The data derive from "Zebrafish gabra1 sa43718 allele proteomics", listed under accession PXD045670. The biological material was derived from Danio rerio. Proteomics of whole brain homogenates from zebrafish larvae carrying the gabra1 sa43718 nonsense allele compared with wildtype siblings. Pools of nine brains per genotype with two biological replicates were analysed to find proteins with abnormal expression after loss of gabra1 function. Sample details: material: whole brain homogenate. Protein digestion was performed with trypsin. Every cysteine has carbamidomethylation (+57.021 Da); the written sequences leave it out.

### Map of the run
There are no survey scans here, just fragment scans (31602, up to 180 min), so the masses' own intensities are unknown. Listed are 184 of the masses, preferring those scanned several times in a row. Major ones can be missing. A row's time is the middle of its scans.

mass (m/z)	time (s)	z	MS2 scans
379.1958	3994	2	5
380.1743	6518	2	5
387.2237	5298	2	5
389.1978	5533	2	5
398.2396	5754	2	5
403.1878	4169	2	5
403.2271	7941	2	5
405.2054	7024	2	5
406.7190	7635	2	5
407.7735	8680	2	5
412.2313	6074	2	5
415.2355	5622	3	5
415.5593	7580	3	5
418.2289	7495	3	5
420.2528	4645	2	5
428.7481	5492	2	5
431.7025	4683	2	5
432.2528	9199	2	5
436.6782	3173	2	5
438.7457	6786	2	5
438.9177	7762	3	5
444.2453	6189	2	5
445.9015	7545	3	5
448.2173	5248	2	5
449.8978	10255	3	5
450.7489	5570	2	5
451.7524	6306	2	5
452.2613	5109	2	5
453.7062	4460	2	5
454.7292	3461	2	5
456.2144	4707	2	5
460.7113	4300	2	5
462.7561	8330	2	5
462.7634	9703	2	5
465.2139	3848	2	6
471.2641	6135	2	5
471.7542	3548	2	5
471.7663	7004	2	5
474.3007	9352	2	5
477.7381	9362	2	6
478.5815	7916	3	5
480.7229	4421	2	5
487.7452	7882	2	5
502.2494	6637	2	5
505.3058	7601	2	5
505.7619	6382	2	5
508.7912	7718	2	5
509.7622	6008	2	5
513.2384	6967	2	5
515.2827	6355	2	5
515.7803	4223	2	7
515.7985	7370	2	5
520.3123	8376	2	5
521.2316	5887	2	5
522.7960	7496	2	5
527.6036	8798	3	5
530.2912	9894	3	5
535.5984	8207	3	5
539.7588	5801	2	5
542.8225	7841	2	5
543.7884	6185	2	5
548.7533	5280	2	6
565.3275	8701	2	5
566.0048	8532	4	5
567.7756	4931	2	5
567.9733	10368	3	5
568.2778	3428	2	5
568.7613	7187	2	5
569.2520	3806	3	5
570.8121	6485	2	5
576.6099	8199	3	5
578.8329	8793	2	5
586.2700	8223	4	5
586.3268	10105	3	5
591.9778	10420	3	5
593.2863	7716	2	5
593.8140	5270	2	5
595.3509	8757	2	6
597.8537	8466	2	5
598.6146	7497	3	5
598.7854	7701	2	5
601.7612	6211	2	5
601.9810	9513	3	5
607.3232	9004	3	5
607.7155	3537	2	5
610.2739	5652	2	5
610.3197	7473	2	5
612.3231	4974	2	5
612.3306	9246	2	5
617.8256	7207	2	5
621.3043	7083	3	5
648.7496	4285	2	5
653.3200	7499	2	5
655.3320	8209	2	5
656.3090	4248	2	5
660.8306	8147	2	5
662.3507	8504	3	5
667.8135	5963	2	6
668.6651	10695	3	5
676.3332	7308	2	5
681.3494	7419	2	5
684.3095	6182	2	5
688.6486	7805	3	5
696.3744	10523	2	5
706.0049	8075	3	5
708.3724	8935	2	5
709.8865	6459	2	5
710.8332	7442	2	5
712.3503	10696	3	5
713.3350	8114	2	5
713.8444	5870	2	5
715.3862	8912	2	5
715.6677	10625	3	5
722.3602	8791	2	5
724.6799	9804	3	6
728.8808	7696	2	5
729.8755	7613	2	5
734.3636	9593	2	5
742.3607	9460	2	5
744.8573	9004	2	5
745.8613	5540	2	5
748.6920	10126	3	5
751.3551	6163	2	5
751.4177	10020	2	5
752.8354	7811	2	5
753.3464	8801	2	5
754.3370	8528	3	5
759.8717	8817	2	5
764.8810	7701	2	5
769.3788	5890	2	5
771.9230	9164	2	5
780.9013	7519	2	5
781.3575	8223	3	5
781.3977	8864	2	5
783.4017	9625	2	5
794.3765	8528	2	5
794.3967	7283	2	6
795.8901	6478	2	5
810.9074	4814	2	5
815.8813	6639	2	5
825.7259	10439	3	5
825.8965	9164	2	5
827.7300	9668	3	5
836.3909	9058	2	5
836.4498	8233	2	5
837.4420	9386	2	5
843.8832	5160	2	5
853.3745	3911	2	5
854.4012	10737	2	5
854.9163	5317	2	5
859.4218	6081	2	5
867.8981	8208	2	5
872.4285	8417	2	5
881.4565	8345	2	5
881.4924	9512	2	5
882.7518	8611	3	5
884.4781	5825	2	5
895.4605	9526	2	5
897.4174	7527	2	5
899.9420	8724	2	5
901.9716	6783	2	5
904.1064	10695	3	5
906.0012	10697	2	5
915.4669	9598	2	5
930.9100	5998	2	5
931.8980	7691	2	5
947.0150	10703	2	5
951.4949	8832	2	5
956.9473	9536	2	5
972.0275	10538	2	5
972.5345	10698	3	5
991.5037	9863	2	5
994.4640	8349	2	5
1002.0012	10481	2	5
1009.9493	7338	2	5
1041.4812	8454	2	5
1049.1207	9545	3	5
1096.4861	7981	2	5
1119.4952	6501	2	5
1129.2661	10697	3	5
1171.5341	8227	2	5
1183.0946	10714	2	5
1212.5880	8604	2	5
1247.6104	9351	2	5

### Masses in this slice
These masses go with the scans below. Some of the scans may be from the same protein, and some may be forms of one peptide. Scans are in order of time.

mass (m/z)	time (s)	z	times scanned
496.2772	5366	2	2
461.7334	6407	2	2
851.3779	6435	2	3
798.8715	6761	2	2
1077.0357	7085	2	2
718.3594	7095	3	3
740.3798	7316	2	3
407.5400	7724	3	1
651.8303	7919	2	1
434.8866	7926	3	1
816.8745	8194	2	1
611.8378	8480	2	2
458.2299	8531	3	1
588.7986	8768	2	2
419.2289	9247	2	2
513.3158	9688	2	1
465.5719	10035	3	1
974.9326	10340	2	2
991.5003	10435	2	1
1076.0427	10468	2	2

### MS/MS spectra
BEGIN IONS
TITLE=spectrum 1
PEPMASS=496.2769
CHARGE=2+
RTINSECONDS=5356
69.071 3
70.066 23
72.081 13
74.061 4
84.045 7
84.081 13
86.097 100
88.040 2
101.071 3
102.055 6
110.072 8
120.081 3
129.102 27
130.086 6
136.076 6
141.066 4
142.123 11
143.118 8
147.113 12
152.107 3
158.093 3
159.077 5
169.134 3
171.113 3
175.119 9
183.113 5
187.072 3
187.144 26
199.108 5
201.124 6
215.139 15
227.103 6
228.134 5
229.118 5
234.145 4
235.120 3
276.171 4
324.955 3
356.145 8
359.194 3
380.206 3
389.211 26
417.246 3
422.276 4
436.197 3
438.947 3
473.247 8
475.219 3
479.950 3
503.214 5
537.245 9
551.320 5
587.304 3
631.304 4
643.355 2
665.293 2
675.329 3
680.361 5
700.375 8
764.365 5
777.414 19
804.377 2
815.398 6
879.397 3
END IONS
Proposed peptide: ITPEEFKK, confident, 99%
Source protein: Recoverin (rcvrn2, Q6PC38)
Peak labels: imm. P at 70.066; imm. T at 74.061; imm. E-H2O at 84.045; imm. K-NH3 at 84.081; imm. L/I at 86.097; imm. E at 102.055; imm. F at 120.081; y1-H2O at 129.102; y1-NH3 at 130.086; y1 at 147.113; internal TP-CO at 171.113; a2 at 187.144; internal TP at 199.108; b2 at 215.139; internal PE at 227.103; internal FK at 276.171; internal PEE at 356.145; y6-H2O++ at 380.206; y6++ at 389.211; y3 at 422.276; internal PEEF at 503.214; y4 at 551.320; internal PEEFK at 631.304; y5 at 680.361; y6 at 777.414

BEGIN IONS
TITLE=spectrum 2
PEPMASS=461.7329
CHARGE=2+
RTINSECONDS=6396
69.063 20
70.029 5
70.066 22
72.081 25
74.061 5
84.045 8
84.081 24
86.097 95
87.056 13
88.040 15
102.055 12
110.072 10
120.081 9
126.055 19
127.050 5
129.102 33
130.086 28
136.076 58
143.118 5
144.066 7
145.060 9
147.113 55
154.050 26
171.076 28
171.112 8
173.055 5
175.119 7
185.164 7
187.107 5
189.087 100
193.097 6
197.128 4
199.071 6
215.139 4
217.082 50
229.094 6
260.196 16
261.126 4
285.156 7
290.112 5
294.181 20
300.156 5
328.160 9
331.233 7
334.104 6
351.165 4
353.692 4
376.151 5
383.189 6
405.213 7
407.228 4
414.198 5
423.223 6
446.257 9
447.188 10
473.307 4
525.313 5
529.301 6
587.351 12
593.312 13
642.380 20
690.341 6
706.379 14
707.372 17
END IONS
Proposed peptide: SELM[Oxidation]DAIK, confident, 99%
Source protein: 26S proteasome non-ATPase regulatory subunit 6 (psmd6, Q7ZWE5)
Peak labels: imm. E-H2O at 84.045; imm. K-NH3 at 84.081; imm. L/I at 86.097; imm. D at 88.040; imm. E at 102.055; y1-H2O at 129.102; y1-NH3 at 130.086; y1 at 147.113; a2 at 189.087; b2-H2O at 199.071; b2 at 217.082; y2 at 260.196; internal DAI at 300.156; y3 at 331.233; internal M[Oxidation]DA at 334.104; y6++ at 353.692; internal LM[Oxidation]D at 376.151; y4 at 446.257; internal LM[Oxidation]DA at 447.188; y6-CH4SO at 642.380; y6 at 706.379

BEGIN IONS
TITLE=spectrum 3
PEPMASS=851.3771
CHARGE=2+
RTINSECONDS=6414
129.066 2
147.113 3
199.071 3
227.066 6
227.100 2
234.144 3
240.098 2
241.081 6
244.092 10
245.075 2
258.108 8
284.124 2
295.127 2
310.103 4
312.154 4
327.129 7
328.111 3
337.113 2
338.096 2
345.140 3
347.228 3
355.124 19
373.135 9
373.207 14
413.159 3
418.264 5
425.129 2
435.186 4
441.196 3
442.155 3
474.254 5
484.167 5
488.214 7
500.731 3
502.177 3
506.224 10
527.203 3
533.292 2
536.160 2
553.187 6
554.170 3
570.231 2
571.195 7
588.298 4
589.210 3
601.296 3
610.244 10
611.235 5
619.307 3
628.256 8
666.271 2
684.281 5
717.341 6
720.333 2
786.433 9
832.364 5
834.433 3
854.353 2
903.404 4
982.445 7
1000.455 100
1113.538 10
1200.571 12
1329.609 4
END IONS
Proposed peptide: EDQESLPADENTPEK, confident, 99%
Source protein: Recoverin (rcvrn2, Q6PC38)
Peak labels: y1 at 147.113; b2-H2O at 227.066; internal PE at 227.100; internal QE-H2O at 240.098; internal DQ at 244.092; b2 at 245.075; internal QE at 258.108; internal PAD at 284.124; a3 at 345.140; b3-H2O at 355.124; b3 at 373.135; y3 at 373.207; y4 at 474.254; b4-H2O at 484.167; y9++ at 500.731; b4 at 502.177; b5-H2O at 571.195; y5 at 588.298; b5 at 589.210; internal PADENT at 628.256; b6-H2O at 684.281; y6 at 717.341; y13-H2O++ at 720.333; y7 at 832.364; y8 at 903.404; y9-H2O at 982.445; y9 at 1000.455; y10 at 1113.538; y11 at 1200.571; y12 at 1329.609

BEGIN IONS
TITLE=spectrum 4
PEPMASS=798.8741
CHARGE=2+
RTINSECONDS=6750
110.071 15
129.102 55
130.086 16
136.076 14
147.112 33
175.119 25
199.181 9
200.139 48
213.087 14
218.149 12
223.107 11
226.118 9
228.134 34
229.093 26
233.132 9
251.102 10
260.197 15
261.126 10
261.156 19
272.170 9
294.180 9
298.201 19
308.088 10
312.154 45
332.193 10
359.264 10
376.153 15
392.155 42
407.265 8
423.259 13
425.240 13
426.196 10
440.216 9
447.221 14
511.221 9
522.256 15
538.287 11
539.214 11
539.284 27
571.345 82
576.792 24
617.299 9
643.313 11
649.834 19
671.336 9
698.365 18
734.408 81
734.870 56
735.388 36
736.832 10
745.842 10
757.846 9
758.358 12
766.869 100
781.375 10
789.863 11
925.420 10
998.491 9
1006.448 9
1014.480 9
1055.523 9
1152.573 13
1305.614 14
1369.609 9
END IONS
Proposed peptide: NLGESEIRDAM[Oxidation]M[Oxidation]AK, fairly confident, 90%
Source protein: 26S proteasome non-ATPase regulatory subunit 6 (psmd6, Q7ZWE5)
Peak labels: y1-H2O at 129.102; y1-NH3 at 130.086; y1 at 147.112; a2 at 200.139; y2 at 218.149; b2 at 228.134; precursor-CH4SO++ at 766.869; precursor-H2O++ at 789.863; b9 at 1014.480; y12-CH4SO at 1305.614; y12 at 1369.609

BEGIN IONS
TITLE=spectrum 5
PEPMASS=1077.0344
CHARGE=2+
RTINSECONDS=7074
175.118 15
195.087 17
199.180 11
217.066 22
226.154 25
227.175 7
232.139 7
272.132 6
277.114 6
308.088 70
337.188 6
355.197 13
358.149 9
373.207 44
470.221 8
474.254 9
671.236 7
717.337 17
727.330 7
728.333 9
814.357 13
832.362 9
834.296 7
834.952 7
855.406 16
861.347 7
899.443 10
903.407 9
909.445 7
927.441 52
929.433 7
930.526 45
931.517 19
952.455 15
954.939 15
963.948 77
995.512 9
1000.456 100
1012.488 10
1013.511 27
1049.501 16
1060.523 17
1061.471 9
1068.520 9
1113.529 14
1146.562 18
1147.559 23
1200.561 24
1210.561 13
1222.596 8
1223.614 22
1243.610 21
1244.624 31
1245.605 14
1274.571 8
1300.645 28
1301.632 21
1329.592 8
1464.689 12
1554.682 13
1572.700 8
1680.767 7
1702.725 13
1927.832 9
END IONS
Relative to scan 3, this peptide measures about 451.31 Da heavier. Shared peaks include that scan's y3, y4, y6, y7, y8, y9, y10 and y11.
Proposed peptide: LIPKEDQESLPADENTPEK, confident, 99%
Source protein: Recoverin (rcvrn2, Q6PC38)
Peak labels: a2 at 199.180; b2 at 227.175; y3-H2O at 355.197; y3 at 373.207; internal PKED at 470.221; y4 at 474.254; y6 at 717.337; y7-H2O at 814.357; y7 at 832.362; y8 at 903.407; y17-H2O++ at 954.939; y17++ at 963.948; y9 at 1000.456; precursor-NH3++ at 1068.520; y10 at 1113.529; y11 at 1200.561; y14-H2O at 1554.682; y14 at 1572.700

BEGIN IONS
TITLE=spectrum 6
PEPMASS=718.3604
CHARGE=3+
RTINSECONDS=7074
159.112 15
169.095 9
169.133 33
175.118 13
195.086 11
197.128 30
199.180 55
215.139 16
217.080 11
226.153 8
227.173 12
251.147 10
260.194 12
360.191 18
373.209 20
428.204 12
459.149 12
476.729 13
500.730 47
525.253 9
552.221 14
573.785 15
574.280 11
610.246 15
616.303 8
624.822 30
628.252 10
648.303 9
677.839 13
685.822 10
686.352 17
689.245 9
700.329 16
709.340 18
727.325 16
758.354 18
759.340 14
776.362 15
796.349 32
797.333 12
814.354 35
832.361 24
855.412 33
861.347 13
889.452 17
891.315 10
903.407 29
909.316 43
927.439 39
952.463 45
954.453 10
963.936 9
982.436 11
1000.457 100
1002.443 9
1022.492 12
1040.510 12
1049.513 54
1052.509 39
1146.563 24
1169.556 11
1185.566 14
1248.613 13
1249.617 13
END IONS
Same neutral mass as scan 5, in a different charge state and at about the same time. Shared peaks include scan 5's b2, y3, y7, y8, y9 and y17++.
Proposed peptide: LIPKEDQESLPADENTPEK, fairly confident, 90%
Source protein: Recoverin (rcvrn2, Q6PC38)
Peak labels: a2 at 199.180; b2 at 227.173; y3 at 373.209; y9++ at 500.730; internal PADENT at 628.252; y6-NH3 at 700.329; internal PKEDQE at 727.325; y7-H2O at 814.354; y7 at 832.361; y8 at 903.407; y17++ at 963.936; y9-H2O at 982.436; y9 at 1000.457; b9-H2O at 1022.492; b9 at 1040.510

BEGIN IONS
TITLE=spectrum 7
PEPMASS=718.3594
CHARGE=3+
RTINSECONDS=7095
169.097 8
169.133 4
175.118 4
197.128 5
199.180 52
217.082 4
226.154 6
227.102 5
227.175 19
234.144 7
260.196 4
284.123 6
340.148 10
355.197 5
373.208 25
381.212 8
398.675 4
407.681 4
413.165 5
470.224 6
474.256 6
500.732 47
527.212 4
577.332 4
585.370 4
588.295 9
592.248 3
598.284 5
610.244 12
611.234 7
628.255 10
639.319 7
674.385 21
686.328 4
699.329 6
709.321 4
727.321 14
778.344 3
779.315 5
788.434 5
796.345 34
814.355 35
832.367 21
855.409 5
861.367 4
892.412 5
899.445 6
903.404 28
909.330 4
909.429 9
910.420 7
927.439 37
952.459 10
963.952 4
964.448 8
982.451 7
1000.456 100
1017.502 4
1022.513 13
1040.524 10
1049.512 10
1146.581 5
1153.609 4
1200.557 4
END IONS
The same neutral mass as scan 5, at another charge and at about the same time. Shared peaks include that scan's b2, y3, y4, y7, y8, y9 and y17++.
Proposed peptide: LIPKEDQESLPADENTPEK, confident, 99%
Source protein: Recoverin (rcvrn2, Q6PC38)
Peak labels: internal PA at 169.097; a2 at 199.180; internal ES at 217.082; internal PK at 226.154; internal PE at 227.102; b2 at 227.175; internal PAD at 284.123; y3-H2O at 355.197; y3 at 373.208; y7-H2O++ at 407.681; internal PADE at 413.165; internal PKED at 470.224; y4 at 474.256; y9++ at 500.732; internal PADEN at 527.212; y5 at 588.295; internal PKEDQ at 598.284; internal PADENT at 628.255; y6-H2O at 699.329; internal PKEDQE at 727.321; y14-NH3++ at 778.344; y7-H2O at 814.355; y7 at 832.367; y8 at 903.404; y17++ at 963.952; y17++ M+1 at 964.448; y9-H2O at 982.451; y9 at 1000.456; b9-H2O at 1022.513; b9 at 1040.524; b10 at 1153.609

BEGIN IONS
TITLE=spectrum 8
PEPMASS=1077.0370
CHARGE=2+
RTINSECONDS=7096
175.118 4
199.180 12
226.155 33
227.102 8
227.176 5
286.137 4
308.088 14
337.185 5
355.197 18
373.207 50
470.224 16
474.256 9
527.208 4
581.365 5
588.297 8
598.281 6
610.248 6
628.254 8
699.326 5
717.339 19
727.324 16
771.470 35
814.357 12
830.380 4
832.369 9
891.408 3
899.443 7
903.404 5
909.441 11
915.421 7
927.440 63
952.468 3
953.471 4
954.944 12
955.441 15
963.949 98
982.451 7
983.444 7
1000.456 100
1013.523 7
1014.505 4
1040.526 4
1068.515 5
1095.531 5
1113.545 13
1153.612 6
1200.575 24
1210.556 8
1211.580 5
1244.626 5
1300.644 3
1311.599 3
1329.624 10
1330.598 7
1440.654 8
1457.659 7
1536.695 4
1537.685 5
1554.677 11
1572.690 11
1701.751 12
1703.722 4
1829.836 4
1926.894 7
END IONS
Same neutral mass as scan 6, at another charge and at about the same time. Recurring here: scan 6's b2, b9, y3, y7, y8, y9 and y17++.
Proposed peptide: LIPKEDQESLPADENTPEK, confident, 99%
Source protein: Recoverin (rcvrn2, Q6PC38)
Peak labels: a2 at 199.180; internal PK at 226.155; internal PE at 227.102; b2 at 227.176; y3-H2O at 355.197; y3 at 373.207; internal PKED at 470.224; y4 at 474.256; internal PADEN at 527.208; b5 at 581.365; y5 at 588.297; internal PKEDQ at 598.281; internal PADENT at 628.254; y6-H2O at 699.326; y6 at 717.339; internal PKEDQE at 727.324; y7-H2O at 814.357; y7 at 832.369; y8 at 903.404; y16++ at 915.421; y17-H2O++ at 954.944; y17-NH3++ at 955.441; y17++ at 963.949; y9-H2O at 982.451; y9 at 1000.456; b9 at 1040.526; precursor-NH3++ at 1068.515; y10-H2O at 1095.531; y10 at 1113.545; b10 at 1153.612; y11 at 1200.575; y12-H2O at 1311.599; y12 at 1329.624; y13-NH3 at 1440.654; y13 at 1457.659; y14-H2O at 1554.677; y14 at 1572.690; y15 at 1701.751; y16 at 1829.836; y17 at 1926.894

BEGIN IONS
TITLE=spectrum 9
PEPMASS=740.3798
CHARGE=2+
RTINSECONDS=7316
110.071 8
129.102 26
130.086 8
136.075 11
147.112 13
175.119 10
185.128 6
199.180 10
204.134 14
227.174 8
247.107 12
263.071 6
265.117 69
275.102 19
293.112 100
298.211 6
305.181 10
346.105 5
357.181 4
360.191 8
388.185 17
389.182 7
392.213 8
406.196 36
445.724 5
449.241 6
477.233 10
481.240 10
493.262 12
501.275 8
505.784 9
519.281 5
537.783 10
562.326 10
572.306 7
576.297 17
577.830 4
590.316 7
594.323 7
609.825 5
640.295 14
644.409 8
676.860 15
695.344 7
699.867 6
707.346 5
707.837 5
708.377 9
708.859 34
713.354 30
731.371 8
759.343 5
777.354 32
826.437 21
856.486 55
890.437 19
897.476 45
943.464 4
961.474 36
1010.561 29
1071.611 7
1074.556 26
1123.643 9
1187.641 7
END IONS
Proposed peptide: EYIIALHM[Oxidation]TSTGK, confident, 99%
Source protein: Recoverin (rcvrn2, Q6PC38)
Peak labels: imm. H at 110.071; y1-H2O at 129.102; y1-NH3 at 130.086; imm. Y at 136.075; y1 at 147.112; internal IA at 185.128; internal II-CO at 199.180; y2 at 204.134; internal II at 227.174; a2 at 265.117; b2-H2O at 275.102; b2 at 293.112; internal IIA at 298.211; y3 at 305.181; y7-CH4SO++ at 357.181; b3-H2O at 388.185; y7++ at 389.182; y4 at 392.213; b3 at 406.196; y8++ at 445.724; y9-CH4SO++ at 449.241; y9++ at 481.240; y5 at 493.262; b4-H2O at 501.275; y10-CH4SO++ at 505.784; b4 at 519.281; y10++ at 537.783; a5 at 562.326; b5-H2O at 572.306; y6-CH4SO at 576.297; b5 at 590.316; y11++ at 594.323; y6 at 640.295; precursor-CH4SO++ at 708.377; y7-CH4SO at 713.354; precursor-H2O++ at 731.371; y7-H2O at 759.343; y7 at 777.354; y8-CH4SO at 826.437; y8 at 890.437; y9-CH4SO at 897.476; y9-H2O at 943.464; y9 at 961.474; y10-CH4SO at 1010.561; y10 at 1074.556; y11-CH4SO at 1123.643; y11 at 1187.641

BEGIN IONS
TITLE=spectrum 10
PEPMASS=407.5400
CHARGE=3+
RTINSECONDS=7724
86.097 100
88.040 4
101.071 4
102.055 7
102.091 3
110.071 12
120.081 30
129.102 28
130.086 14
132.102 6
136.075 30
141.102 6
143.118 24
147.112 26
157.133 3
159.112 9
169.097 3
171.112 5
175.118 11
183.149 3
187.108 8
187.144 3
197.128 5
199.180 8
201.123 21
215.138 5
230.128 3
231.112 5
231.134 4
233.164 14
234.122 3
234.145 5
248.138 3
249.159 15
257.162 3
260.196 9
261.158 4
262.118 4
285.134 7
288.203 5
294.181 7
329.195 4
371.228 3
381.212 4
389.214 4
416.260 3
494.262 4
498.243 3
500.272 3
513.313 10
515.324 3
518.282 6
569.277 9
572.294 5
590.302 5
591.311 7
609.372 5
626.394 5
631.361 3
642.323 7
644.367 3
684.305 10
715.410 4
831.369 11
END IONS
Proposed peptide: IYIFDAGHER, confident, 99%
Source protein: DNA methyltransferase 1-associated protein 1 (dmap1, Q7ZUN3)
Peak labels: imm. L/I at 86.097; imm. D at 88.040; imm. E at 102.055; imm. H at 110.071; imm. F at 120.081; imm. Y at 136.075; y1 at 175.118; a2 at 249.159; y4 at 498.243; y5 at 569.277; y6 at 684.305; y7 at 831.369

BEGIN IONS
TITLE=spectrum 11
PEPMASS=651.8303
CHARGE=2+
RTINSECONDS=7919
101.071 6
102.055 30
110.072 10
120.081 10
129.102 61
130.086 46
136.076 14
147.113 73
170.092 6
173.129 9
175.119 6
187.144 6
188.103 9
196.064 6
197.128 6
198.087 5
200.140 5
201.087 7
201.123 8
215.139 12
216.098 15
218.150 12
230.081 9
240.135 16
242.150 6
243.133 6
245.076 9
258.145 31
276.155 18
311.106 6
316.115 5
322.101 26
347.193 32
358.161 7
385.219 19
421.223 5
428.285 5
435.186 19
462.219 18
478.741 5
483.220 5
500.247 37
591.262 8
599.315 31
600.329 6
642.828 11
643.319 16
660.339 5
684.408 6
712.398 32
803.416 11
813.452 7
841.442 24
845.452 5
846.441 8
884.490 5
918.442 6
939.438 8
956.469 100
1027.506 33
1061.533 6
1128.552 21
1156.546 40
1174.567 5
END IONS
Proposed peptide: RLDDVLEDAEK, confident, 99%
Source protein: 26S proteasome non-ATPase regulatory subunit 6 (psmd6, Q7ZWE5)
Peak labels: imm. E at 102.055; y1-H2O at 129.102; y1-NH3 at 130.086; y1 at 147.113; internal AE at 201.087; internal LE-CO at 215.139; internal LE at 243.133; internal ED at 245.076; y2-H2O at 258.145; y2 at 276.155; internal EDA at 316.115; y3 at 347.193; internal LED at 358.161; b3 at 385.219; b7++ at 421.223; y4 at 462.219; b8++ at 478.741; b4-NH3 at 483.220; b4 at 500.247; y5 at 591.262; b5 at 599.315; precursor-H2O++ at 642.828; precursor-NH3++ at 643.319; a6 at 684.408; b6 at 712.398; y7 at 803.416; a7 at 813.452; b7 at 841.442; y8 at 918.442; b8-NH3 at 939.438; b8 at 956.469; b9 at 1027.506; y10-H2O at 1128.552; b10 at 1156.546

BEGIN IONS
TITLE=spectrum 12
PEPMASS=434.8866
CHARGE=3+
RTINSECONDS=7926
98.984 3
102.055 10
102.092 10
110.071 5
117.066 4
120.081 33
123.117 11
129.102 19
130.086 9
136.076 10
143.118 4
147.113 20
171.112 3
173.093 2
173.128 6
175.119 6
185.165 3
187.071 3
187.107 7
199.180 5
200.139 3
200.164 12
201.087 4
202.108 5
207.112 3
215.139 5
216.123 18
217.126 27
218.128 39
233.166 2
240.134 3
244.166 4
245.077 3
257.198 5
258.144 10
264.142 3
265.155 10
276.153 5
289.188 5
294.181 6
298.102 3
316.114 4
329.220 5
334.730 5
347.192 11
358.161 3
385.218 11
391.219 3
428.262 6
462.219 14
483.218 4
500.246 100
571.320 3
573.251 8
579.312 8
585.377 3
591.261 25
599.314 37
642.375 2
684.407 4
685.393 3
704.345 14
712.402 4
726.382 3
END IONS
The same neutral mass as scan 11, at another charge and at about the same time. Recurring here: that scan's b4, b5, b6, y1, y2, y3, y4 and y5.
Proposed peptide: RLDDVLEDAEK, fairly confident, 90%
Source protein: 26S proteasome non-ATPase regulatory subunit 6 (psmd6, Q7ZWE5)
Peak labels: imm. E at 102.055; y1-H2O at 129.102; y1-NH3 at 130.086; y1 at 147.113; internal AE-CO at 173.093; internal DA at 187.071; internal AE at 201.087; internal ED at 245.077; y2-H2O at 258.144; y2 at 276.153; internal EDA-H2O at 298.102; internal EDA at 316.114; y3 at 347.192; internal LED at 358.161; b3 at 385.218; y4 at 462.219; b4-NH3 at 483.218; b4 at 500.246; a5 at 571.320; y5-H2O at 573.251; y5 at 591.261; b5 at 599.314; a6 at 684.407; y6 at 704.345; b6 at 712.402

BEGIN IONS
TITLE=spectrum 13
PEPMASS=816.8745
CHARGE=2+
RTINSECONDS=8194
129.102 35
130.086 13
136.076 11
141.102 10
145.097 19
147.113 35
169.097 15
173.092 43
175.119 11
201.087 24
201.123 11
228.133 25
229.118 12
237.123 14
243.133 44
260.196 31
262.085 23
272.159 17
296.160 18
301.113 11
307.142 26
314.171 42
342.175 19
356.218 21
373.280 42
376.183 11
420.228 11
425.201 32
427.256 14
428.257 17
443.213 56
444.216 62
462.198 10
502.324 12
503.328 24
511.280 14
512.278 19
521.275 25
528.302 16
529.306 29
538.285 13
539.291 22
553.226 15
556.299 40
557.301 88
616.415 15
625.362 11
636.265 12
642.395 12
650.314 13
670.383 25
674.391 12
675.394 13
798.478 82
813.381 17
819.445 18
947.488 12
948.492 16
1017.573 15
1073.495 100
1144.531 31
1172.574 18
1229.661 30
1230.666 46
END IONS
Proposed peptide: LNNM[Oxidation]APYYETLCK, confident, 99%
Source protein: 26S proteasome non-ATPase regulatory subunit 6 (psmd6, Q7ZWE5)
Peak labels: y1-H2O at 129.102; y1-NH3 at 130.086; imm. Y at 136.076; y1 at 147.113; b2 at 228.133; y2 at 307.142; b3 at 342.175; y3 at 420.228; y4 at 521.275; internal PYYE at 553.226; y5 at 650.314; y6 at 813.381; y8 at 1073.495; y9 at 1144.531

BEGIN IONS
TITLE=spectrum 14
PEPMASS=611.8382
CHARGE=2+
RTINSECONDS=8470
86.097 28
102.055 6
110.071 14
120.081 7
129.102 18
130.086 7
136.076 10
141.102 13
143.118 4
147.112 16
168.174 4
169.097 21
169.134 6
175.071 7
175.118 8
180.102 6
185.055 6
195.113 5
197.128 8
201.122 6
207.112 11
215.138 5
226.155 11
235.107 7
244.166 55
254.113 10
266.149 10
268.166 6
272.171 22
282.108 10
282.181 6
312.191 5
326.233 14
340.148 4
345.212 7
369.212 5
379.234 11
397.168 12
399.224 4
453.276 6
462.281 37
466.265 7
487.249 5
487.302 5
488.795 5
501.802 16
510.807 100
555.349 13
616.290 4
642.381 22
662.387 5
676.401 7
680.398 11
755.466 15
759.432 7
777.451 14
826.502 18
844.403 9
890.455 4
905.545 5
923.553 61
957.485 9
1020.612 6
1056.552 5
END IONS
Proposed peptide: DSPPAISPLTPK, confident, 99%
Source protein: Adenosylhomocysteinase-like 2b (ahcyl2b, Q6PC06)
Peak labels: imm. L/I at 86.097; y1-H2O at 129.102; y1-NH3 at 130.086; y1 at 147.112; a2 at 175.071; b2-H2O at 185.055; internal PP at 195.113; internal LT-H2O at 197.128; internal IS at 201.122; internal LT at 215.138; y2-H2O at 226.155; y2 at 244.166; internal PPA at 266.149; b3-H2O at 282.108; internal PAI at 282.181; internal PLT at 312.191; y3 at 345.212; internal PAIS at 369.212; internal PPAI at 379.234; b4 at 397.168; internal SPLT at 399.224; y9-H2O++ at 453.276; y9++ at 462.281; internal PPAIS at 466.265; y10-H2O++ at 501.802; y10++ at 510.807; y5 at 555.349; y6 at 642.381; y7 at 755.466; y8 at 826.502; y9-H2O at 905.545; y9 at 923.553; y10 at 1020.612
Further peaks fit a co-eluting peptide: APVLDIEGPEGK (2+), giving b2 at 169.097; b3 at 268.166; y5 at 487.249; y6 at 616.290; y8 at 844.403; y9 at 957.485; y10 at 1056.552

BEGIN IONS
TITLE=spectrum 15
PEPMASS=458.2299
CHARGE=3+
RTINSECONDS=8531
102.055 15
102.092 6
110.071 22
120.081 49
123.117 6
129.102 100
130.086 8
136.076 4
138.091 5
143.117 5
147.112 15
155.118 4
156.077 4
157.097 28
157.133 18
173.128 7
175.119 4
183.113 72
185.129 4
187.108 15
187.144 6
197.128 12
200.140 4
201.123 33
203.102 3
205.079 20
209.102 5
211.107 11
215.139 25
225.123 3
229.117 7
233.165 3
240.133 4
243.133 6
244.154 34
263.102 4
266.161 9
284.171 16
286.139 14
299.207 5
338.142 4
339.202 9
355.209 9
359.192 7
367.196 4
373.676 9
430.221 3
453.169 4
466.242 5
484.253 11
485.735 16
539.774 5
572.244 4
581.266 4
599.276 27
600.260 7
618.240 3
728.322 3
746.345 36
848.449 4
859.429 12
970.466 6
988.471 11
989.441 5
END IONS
Proposed peptide: EVGVELFDEAHK, confident, 99%
Source protein: glutathione transferase (gstt1a, E7EZ94)
Peak labels: a1 at 102.055; imm. H at 110.071; imm. F at 120.081; y1-H2O at 129.102; y1-NH3 at 130.086; y1 at 147.112; internal VG at 157.097; a2 at 201.123; internal AH at 209.102; b2-H2O at 211.107; internal EL-CO at 215.139; internal EL-H2O at 225.123; b2 at 229.117; internal EL at 243.133; internal FD at 263.102; y2-H2O at 266.161; y2 at 284.171; b3 at 286.139; y3 at 355.209; b4-H2O at 367.196; y6++ at 373.676; y7++ at 430.221; internal DEAH at 453.169; y4-H2O at 466.242; y4 at 484.253; y8-H2O++ at 485.735; y5-H2O at 581.266; y5 at 599.276; y6 at 746.345; y7 at 859.429; y8-H2O at 970.466; y8 at 988.471

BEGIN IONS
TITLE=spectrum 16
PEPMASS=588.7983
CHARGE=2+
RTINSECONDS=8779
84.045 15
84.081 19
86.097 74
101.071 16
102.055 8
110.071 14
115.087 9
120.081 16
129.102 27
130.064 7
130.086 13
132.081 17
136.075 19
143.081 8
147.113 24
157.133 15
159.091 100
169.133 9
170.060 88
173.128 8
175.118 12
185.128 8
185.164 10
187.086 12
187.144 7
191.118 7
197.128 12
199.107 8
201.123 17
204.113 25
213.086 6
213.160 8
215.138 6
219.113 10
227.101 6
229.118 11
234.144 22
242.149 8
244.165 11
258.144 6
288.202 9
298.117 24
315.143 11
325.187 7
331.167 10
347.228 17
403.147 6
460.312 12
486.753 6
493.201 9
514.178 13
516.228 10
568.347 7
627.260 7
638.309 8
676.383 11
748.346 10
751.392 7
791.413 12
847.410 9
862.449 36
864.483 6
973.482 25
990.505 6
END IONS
Proposed peptide: WQADTDLLSK, confident, 99%
Source protein: 26S proteasome non-ATPase regulatory subunit 6 (psmd6, Q7ZWE5)
Peak labels: imm. Q-NH3 at 84.045; imm. K-NH3 at 84.081; imm. L/I at 86.097; imm. Q at 101.071; y1-H2O at 129.102; y1-NH3 at 130.086; y1 at 147.113; imm. W at 159.091; y2 at 234.144; b2-NH3 at 298.117; b2 at 315.143; y3 at 347.228; internal ADTD at 403.147; y4 at 460.312; y9-H2O++ at 486.753; y6 at 676.383; y7 at 791.413; y8 at 862.449; y9-NH3 at 973.482; y9 at 990.505

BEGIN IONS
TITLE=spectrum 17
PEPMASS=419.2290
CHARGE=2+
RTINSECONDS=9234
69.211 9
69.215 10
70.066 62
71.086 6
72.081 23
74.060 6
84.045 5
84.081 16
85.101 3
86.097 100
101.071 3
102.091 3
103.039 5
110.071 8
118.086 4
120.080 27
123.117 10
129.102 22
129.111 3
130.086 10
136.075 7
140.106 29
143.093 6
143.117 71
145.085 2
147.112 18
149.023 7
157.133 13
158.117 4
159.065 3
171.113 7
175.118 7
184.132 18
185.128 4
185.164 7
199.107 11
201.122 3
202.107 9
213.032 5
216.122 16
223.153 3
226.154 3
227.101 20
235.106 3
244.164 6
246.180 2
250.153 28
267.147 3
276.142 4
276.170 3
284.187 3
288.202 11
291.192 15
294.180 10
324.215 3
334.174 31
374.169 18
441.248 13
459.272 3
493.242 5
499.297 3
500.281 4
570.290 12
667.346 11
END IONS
Proposed peptide: GLPEFFK, confident, 98%
Source protein: glutathione transferase (gstt1a, E7EZ94)
Peak labels: imm. P at 70.066; imm. E-H2O at 84.045; imm. K-NH3 at 84.081; imm. L/I at 86.097; imm. F at 120.080; y1-H2O at 129.102; y1-NH3 at 130.086; a2 at 143.117; y1 at 147.112; b2 at 171.113; internal PE-CO at 199.107; internal PE at 227.101; b3-H2O at 250.153; y2-H2O at 276.170; y2 at 294.180; y5++ at 334.174; internal PEF at 374.169; y3 at 441.248; y4 at 570.290; y5 at 667.346

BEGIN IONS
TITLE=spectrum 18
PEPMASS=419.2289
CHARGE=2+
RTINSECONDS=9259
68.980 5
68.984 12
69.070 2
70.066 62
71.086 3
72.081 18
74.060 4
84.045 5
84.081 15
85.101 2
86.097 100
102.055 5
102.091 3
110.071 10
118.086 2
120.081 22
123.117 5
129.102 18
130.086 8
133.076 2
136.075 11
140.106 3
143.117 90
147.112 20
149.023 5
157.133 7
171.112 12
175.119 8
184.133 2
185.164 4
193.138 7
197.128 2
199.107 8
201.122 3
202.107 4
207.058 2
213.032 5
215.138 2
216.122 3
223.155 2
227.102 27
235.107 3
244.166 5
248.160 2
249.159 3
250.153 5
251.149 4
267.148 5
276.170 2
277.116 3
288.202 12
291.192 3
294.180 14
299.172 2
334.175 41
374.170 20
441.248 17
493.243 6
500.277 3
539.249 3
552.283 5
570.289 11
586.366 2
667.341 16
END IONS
The same precursor as scan 17 and at about the same time. Recurring here: scan 17's b2, y1, y2, y3, y4, y5 and y5++.
Proposed peptide: GLPEFFK, confident, 98%
Source protein: glutathione transferase (gstt1a, E7EZ94)
Peak labels: imm. P at 70.066; imm. E-H2O at 84.045; imm. K-NH3 at 84.081; imm. L/I at 86.097; imm. E at 102.055; imm. F at 120.081; y1-H2O at 129.102; y1-NH3 at 130.086; a2 at 143.117; y1 at 147.112; b2 at 171.112; internal PE-CO at 199.107; internal PE at 227.102; b3-H2O at 250.153; y2-H2O at 276.170; internal EF at 277.116; y2 at 294.180; y5++ at 334.175; internal PEF at 374.170; y3 at 441.248; y4-H2O at 552.283; y4 at 570.289; y5 at 667.341

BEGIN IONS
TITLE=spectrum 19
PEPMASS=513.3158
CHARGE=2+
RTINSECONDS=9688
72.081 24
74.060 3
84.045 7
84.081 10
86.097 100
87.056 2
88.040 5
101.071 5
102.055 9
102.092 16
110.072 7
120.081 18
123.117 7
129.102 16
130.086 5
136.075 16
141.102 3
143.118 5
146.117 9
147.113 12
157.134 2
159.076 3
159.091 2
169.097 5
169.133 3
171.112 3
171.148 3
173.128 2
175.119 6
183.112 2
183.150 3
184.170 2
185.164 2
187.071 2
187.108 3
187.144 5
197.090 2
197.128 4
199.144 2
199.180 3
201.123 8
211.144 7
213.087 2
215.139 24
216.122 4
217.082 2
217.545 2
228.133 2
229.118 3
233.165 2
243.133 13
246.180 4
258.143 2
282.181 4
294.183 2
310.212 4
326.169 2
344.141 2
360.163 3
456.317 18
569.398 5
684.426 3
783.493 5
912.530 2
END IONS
Proposed peptide: IEVDIPLVK, confident, 98%
Source protein: Eukaryotic translation initiation factor 4 gamma 2 (eif4g2b, A0A8M1N4J3)
Peak labels: imm. V at 72.081; imm. E-H2O at 84.045; imm. K-NH3 at 84.081; imm. L/I at 86.097; imm. D at 88.040; imm. E at 102.055; y1-H2O at 129.102; y1-NH3 at 130.086; y1 at 147.113; internal IP-CO at 183.150; internal EV-CO at 201.123; internal IP at 211.144; a2 at 215.139; internal EV at 229.118; b2 at 243.133; y2 at 246.180; internal PLV at 310.212; internal DIP at 326.169; internal EVD at 344.141; y4 at 456.317; y5 at 569.398; y6 at 684.426; y7 at 783.493; y8 at 912.530

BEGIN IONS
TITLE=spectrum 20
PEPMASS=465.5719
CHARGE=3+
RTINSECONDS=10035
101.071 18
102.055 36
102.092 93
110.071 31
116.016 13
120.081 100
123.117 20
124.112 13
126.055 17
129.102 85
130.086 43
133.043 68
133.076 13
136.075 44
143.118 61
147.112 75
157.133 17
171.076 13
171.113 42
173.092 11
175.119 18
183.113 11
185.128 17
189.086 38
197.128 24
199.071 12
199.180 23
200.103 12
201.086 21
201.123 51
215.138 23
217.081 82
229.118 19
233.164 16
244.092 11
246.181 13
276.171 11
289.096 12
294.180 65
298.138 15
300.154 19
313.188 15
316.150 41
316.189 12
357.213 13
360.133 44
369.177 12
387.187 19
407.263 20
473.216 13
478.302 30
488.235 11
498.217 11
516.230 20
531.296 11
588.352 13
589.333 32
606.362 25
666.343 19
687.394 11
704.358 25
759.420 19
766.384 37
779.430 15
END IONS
Proposed peptide: SEVAEICQAIFK, confident, 99%
Source protein: Recoverin (rcvrn2, Q6PC38)
Peak labels: imm. Q at 101.071; imm. E at 102.055; imm. F at 120.081; y1-H2O at 129.102; y1-NH3 at 130.086; imm. C(cam) at 133.043; y1 at 147.112; a2 at 189.086; b2-H2O at 199.071; b2 at 217.081; y2-H2O at 276.171; y2 at 294.180; b3-H2O at 298.138; internal EVA at 300.154; internal QAI at 313.188; b3 at 316.150; internal CQA at 360.133; b4-H2O at 369.177; b4 at 387.187; y3 at 407.263; internal ICQA at 473.216; y4 at 478.302; a5 at 488.235; b5-H2O at 498.217; b5 at 516.230; y5-NH3 at 589.333; y5 at 606.362; y6 at 766.384

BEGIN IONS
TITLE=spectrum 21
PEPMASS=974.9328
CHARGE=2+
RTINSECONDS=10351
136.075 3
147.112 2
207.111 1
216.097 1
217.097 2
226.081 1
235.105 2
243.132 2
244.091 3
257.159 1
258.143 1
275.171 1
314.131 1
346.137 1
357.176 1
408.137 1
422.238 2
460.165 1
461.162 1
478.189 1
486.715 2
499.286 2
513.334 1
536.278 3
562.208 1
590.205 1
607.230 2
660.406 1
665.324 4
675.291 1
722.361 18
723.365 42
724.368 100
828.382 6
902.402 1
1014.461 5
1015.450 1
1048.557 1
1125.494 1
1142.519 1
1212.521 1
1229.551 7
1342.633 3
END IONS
Proposed peptide: FSENELSQWYENFQK, fairly confident, 90%
Source protein: Recoverin (rcvrn2, Q6PC38)
Peak labels: imm. Y at 136.075; y1 at 147.112; a2 at 207.111; b2-H2O at 217.097; b2 at 235.105; y2-H2O at 257.159; y2-NH3 at 258.143; y2 at 275.171; b3-H2O at 346.137; internal NEL at 357.176; y3 at 422.238; internal SENE at 460.165; b4-NH3 at 461.162; b4 at 478.189; y4 at 536.278; b5-NH3 at 590.205; b5 at 607.230; y5 at 665.324; y6 at 828.382; y7 at 1014.461; y8-NH3 at 1125.494; y8 at 1142.519; y9-NH3 at 1212.521; y9 at 1229.551; y10 at 1342.633

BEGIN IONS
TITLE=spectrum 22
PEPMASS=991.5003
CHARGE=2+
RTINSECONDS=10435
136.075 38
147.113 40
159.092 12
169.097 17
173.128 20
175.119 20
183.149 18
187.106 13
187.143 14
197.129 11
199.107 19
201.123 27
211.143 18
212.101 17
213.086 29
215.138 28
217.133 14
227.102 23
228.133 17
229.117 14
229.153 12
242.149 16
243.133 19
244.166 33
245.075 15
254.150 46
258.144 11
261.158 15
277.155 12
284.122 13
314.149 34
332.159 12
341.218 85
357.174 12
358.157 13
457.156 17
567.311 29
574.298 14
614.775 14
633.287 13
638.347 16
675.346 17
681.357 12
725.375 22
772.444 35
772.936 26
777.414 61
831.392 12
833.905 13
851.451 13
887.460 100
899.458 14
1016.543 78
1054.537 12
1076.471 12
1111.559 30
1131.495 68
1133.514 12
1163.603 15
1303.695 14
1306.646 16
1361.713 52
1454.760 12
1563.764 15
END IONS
Proposed peptide: GTLFSDPTFPAAPESLGFK, fairly confident, 90%
Source protein: calpain-2 (capn2b, Q504F5)
Peak labels: y1 at 147.113; a3 at 244.166; b3-H2O at 254.150; internal SLG at 258.144; y2-NH3 at 277.155; y13++ at 681.357; y7 at 777.414; y10 at 1016.543; y11 at 1163.603; y13 at 1361.713; y15 at 1563.764

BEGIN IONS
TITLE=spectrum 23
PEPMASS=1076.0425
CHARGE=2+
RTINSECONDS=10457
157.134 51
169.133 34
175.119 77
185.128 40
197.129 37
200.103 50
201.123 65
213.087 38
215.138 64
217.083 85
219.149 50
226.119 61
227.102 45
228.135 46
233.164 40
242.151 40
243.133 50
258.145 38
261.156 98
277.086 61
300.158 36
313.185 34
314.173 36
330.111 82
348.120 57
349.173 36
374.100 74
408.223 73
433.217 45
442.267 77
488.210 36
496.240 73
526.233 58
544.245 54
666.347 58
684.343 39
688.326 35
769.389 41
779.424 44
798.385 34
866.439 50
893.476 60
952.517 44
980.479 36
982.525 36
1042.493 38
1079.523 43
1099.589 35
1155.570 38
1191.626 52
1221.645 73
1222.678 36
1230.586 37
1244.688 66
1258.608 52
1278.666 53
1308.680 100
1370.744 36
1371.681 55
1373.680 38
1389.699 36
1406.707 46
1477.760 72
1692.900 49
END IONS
Proposed peptide: LAGPDM[Oxidation]EISPLELM[Oxidation]TIFNK, fairly confident, 85%
Source protein: calpain-2 (capn2b, Q504F5)
Peak labels: a2 at 157.134; b2 at 185.128; b3 at 242.151; y2 at 261.156; y3 at 408.223; y6 at 769.389; y10 at 1221.645; y11-CH4SO at 1244.688; y11 at 1308.680

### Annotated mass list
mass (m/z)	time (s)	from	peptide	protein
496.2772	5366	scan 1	ITPEEFKK	rcvrn2
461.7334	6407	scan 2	SELM[Oxidation]DAIK	psmd6
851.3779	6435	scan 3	EDQESLPADENTPEK	rcvrn2
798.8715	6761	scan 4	NLGESEIRDAM[Oxidation]M[Oxidation]AK	psmd6
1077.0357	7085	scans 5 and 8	LIPKEDQESLPADENTPEK	rcvrn2
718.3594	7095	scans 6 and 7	LIPKEDQESLPADENTPEK	rcvrn2
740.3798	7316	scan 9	EYIIALHM[Oxidation]TSTGK	rcvrn2
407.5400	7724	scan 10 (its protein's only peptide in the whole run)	IYIFDAGHER	dmap1 (rests on one peptide)
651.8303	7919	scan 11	RLDDVLEDAEK	psmd6
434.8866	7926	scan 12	RLDDVLEDAEK	psmd6
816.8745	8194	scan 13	LNNM[Oxidation]APYYETLCK	psmd6
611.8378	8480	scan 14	DSPPAISPLTPK	ahcyl2b
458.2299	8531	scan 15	EVGVELFDEAHK	gstt1a
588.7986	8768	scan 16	WQADTDLLSK	psmd6
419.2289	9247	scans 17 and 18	GLPEFFK	gstt1a
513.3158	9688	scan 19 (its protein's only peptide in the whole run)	IEVDIPLVK	eif4g2b (rests on one peptide)
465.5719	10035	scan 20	SEVAEICQAIFK	rcvrn2
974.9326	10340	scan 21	FSENELSQWYENFQK	rcvrn2
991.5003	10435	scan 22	GTLFSDPTFPAAPESLGFK	capn2b
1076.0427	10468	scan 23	LAGPDM[Oxidation]EISPLELM[Oxidation]TIFNK	capn2b

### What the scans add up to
- Scans 1, 3, 5, 6, 7, 8, 9, 20 and 21: 6 peptides of Recoverin (rcvrn2, Q6PC38). These scans cover residues 23-37, 44-51, 85-97 and 120-150 of its 193 residues.
- Scans 2, 4, 11, 12, 13 and 16: 5 peptides of 26S proteasome non-ATPase regulatory subunit 6 (psmd6, Q7ZWE5). These scans cover residues 36-56, 60-69 and 80-104 of its 386 residues.
- Scans 15, 17 and 18: 2 peptides of glutathione transferase (gstt1a, E7EZ94). These scans cover residues 201-212 and 228-234 of its 242 residues.
- Scans 22 and 23: 2 peptides of calpain-2 (capn2b, Q504F5). These scans cover residues 43-61 and 537-555 of its 696 residues.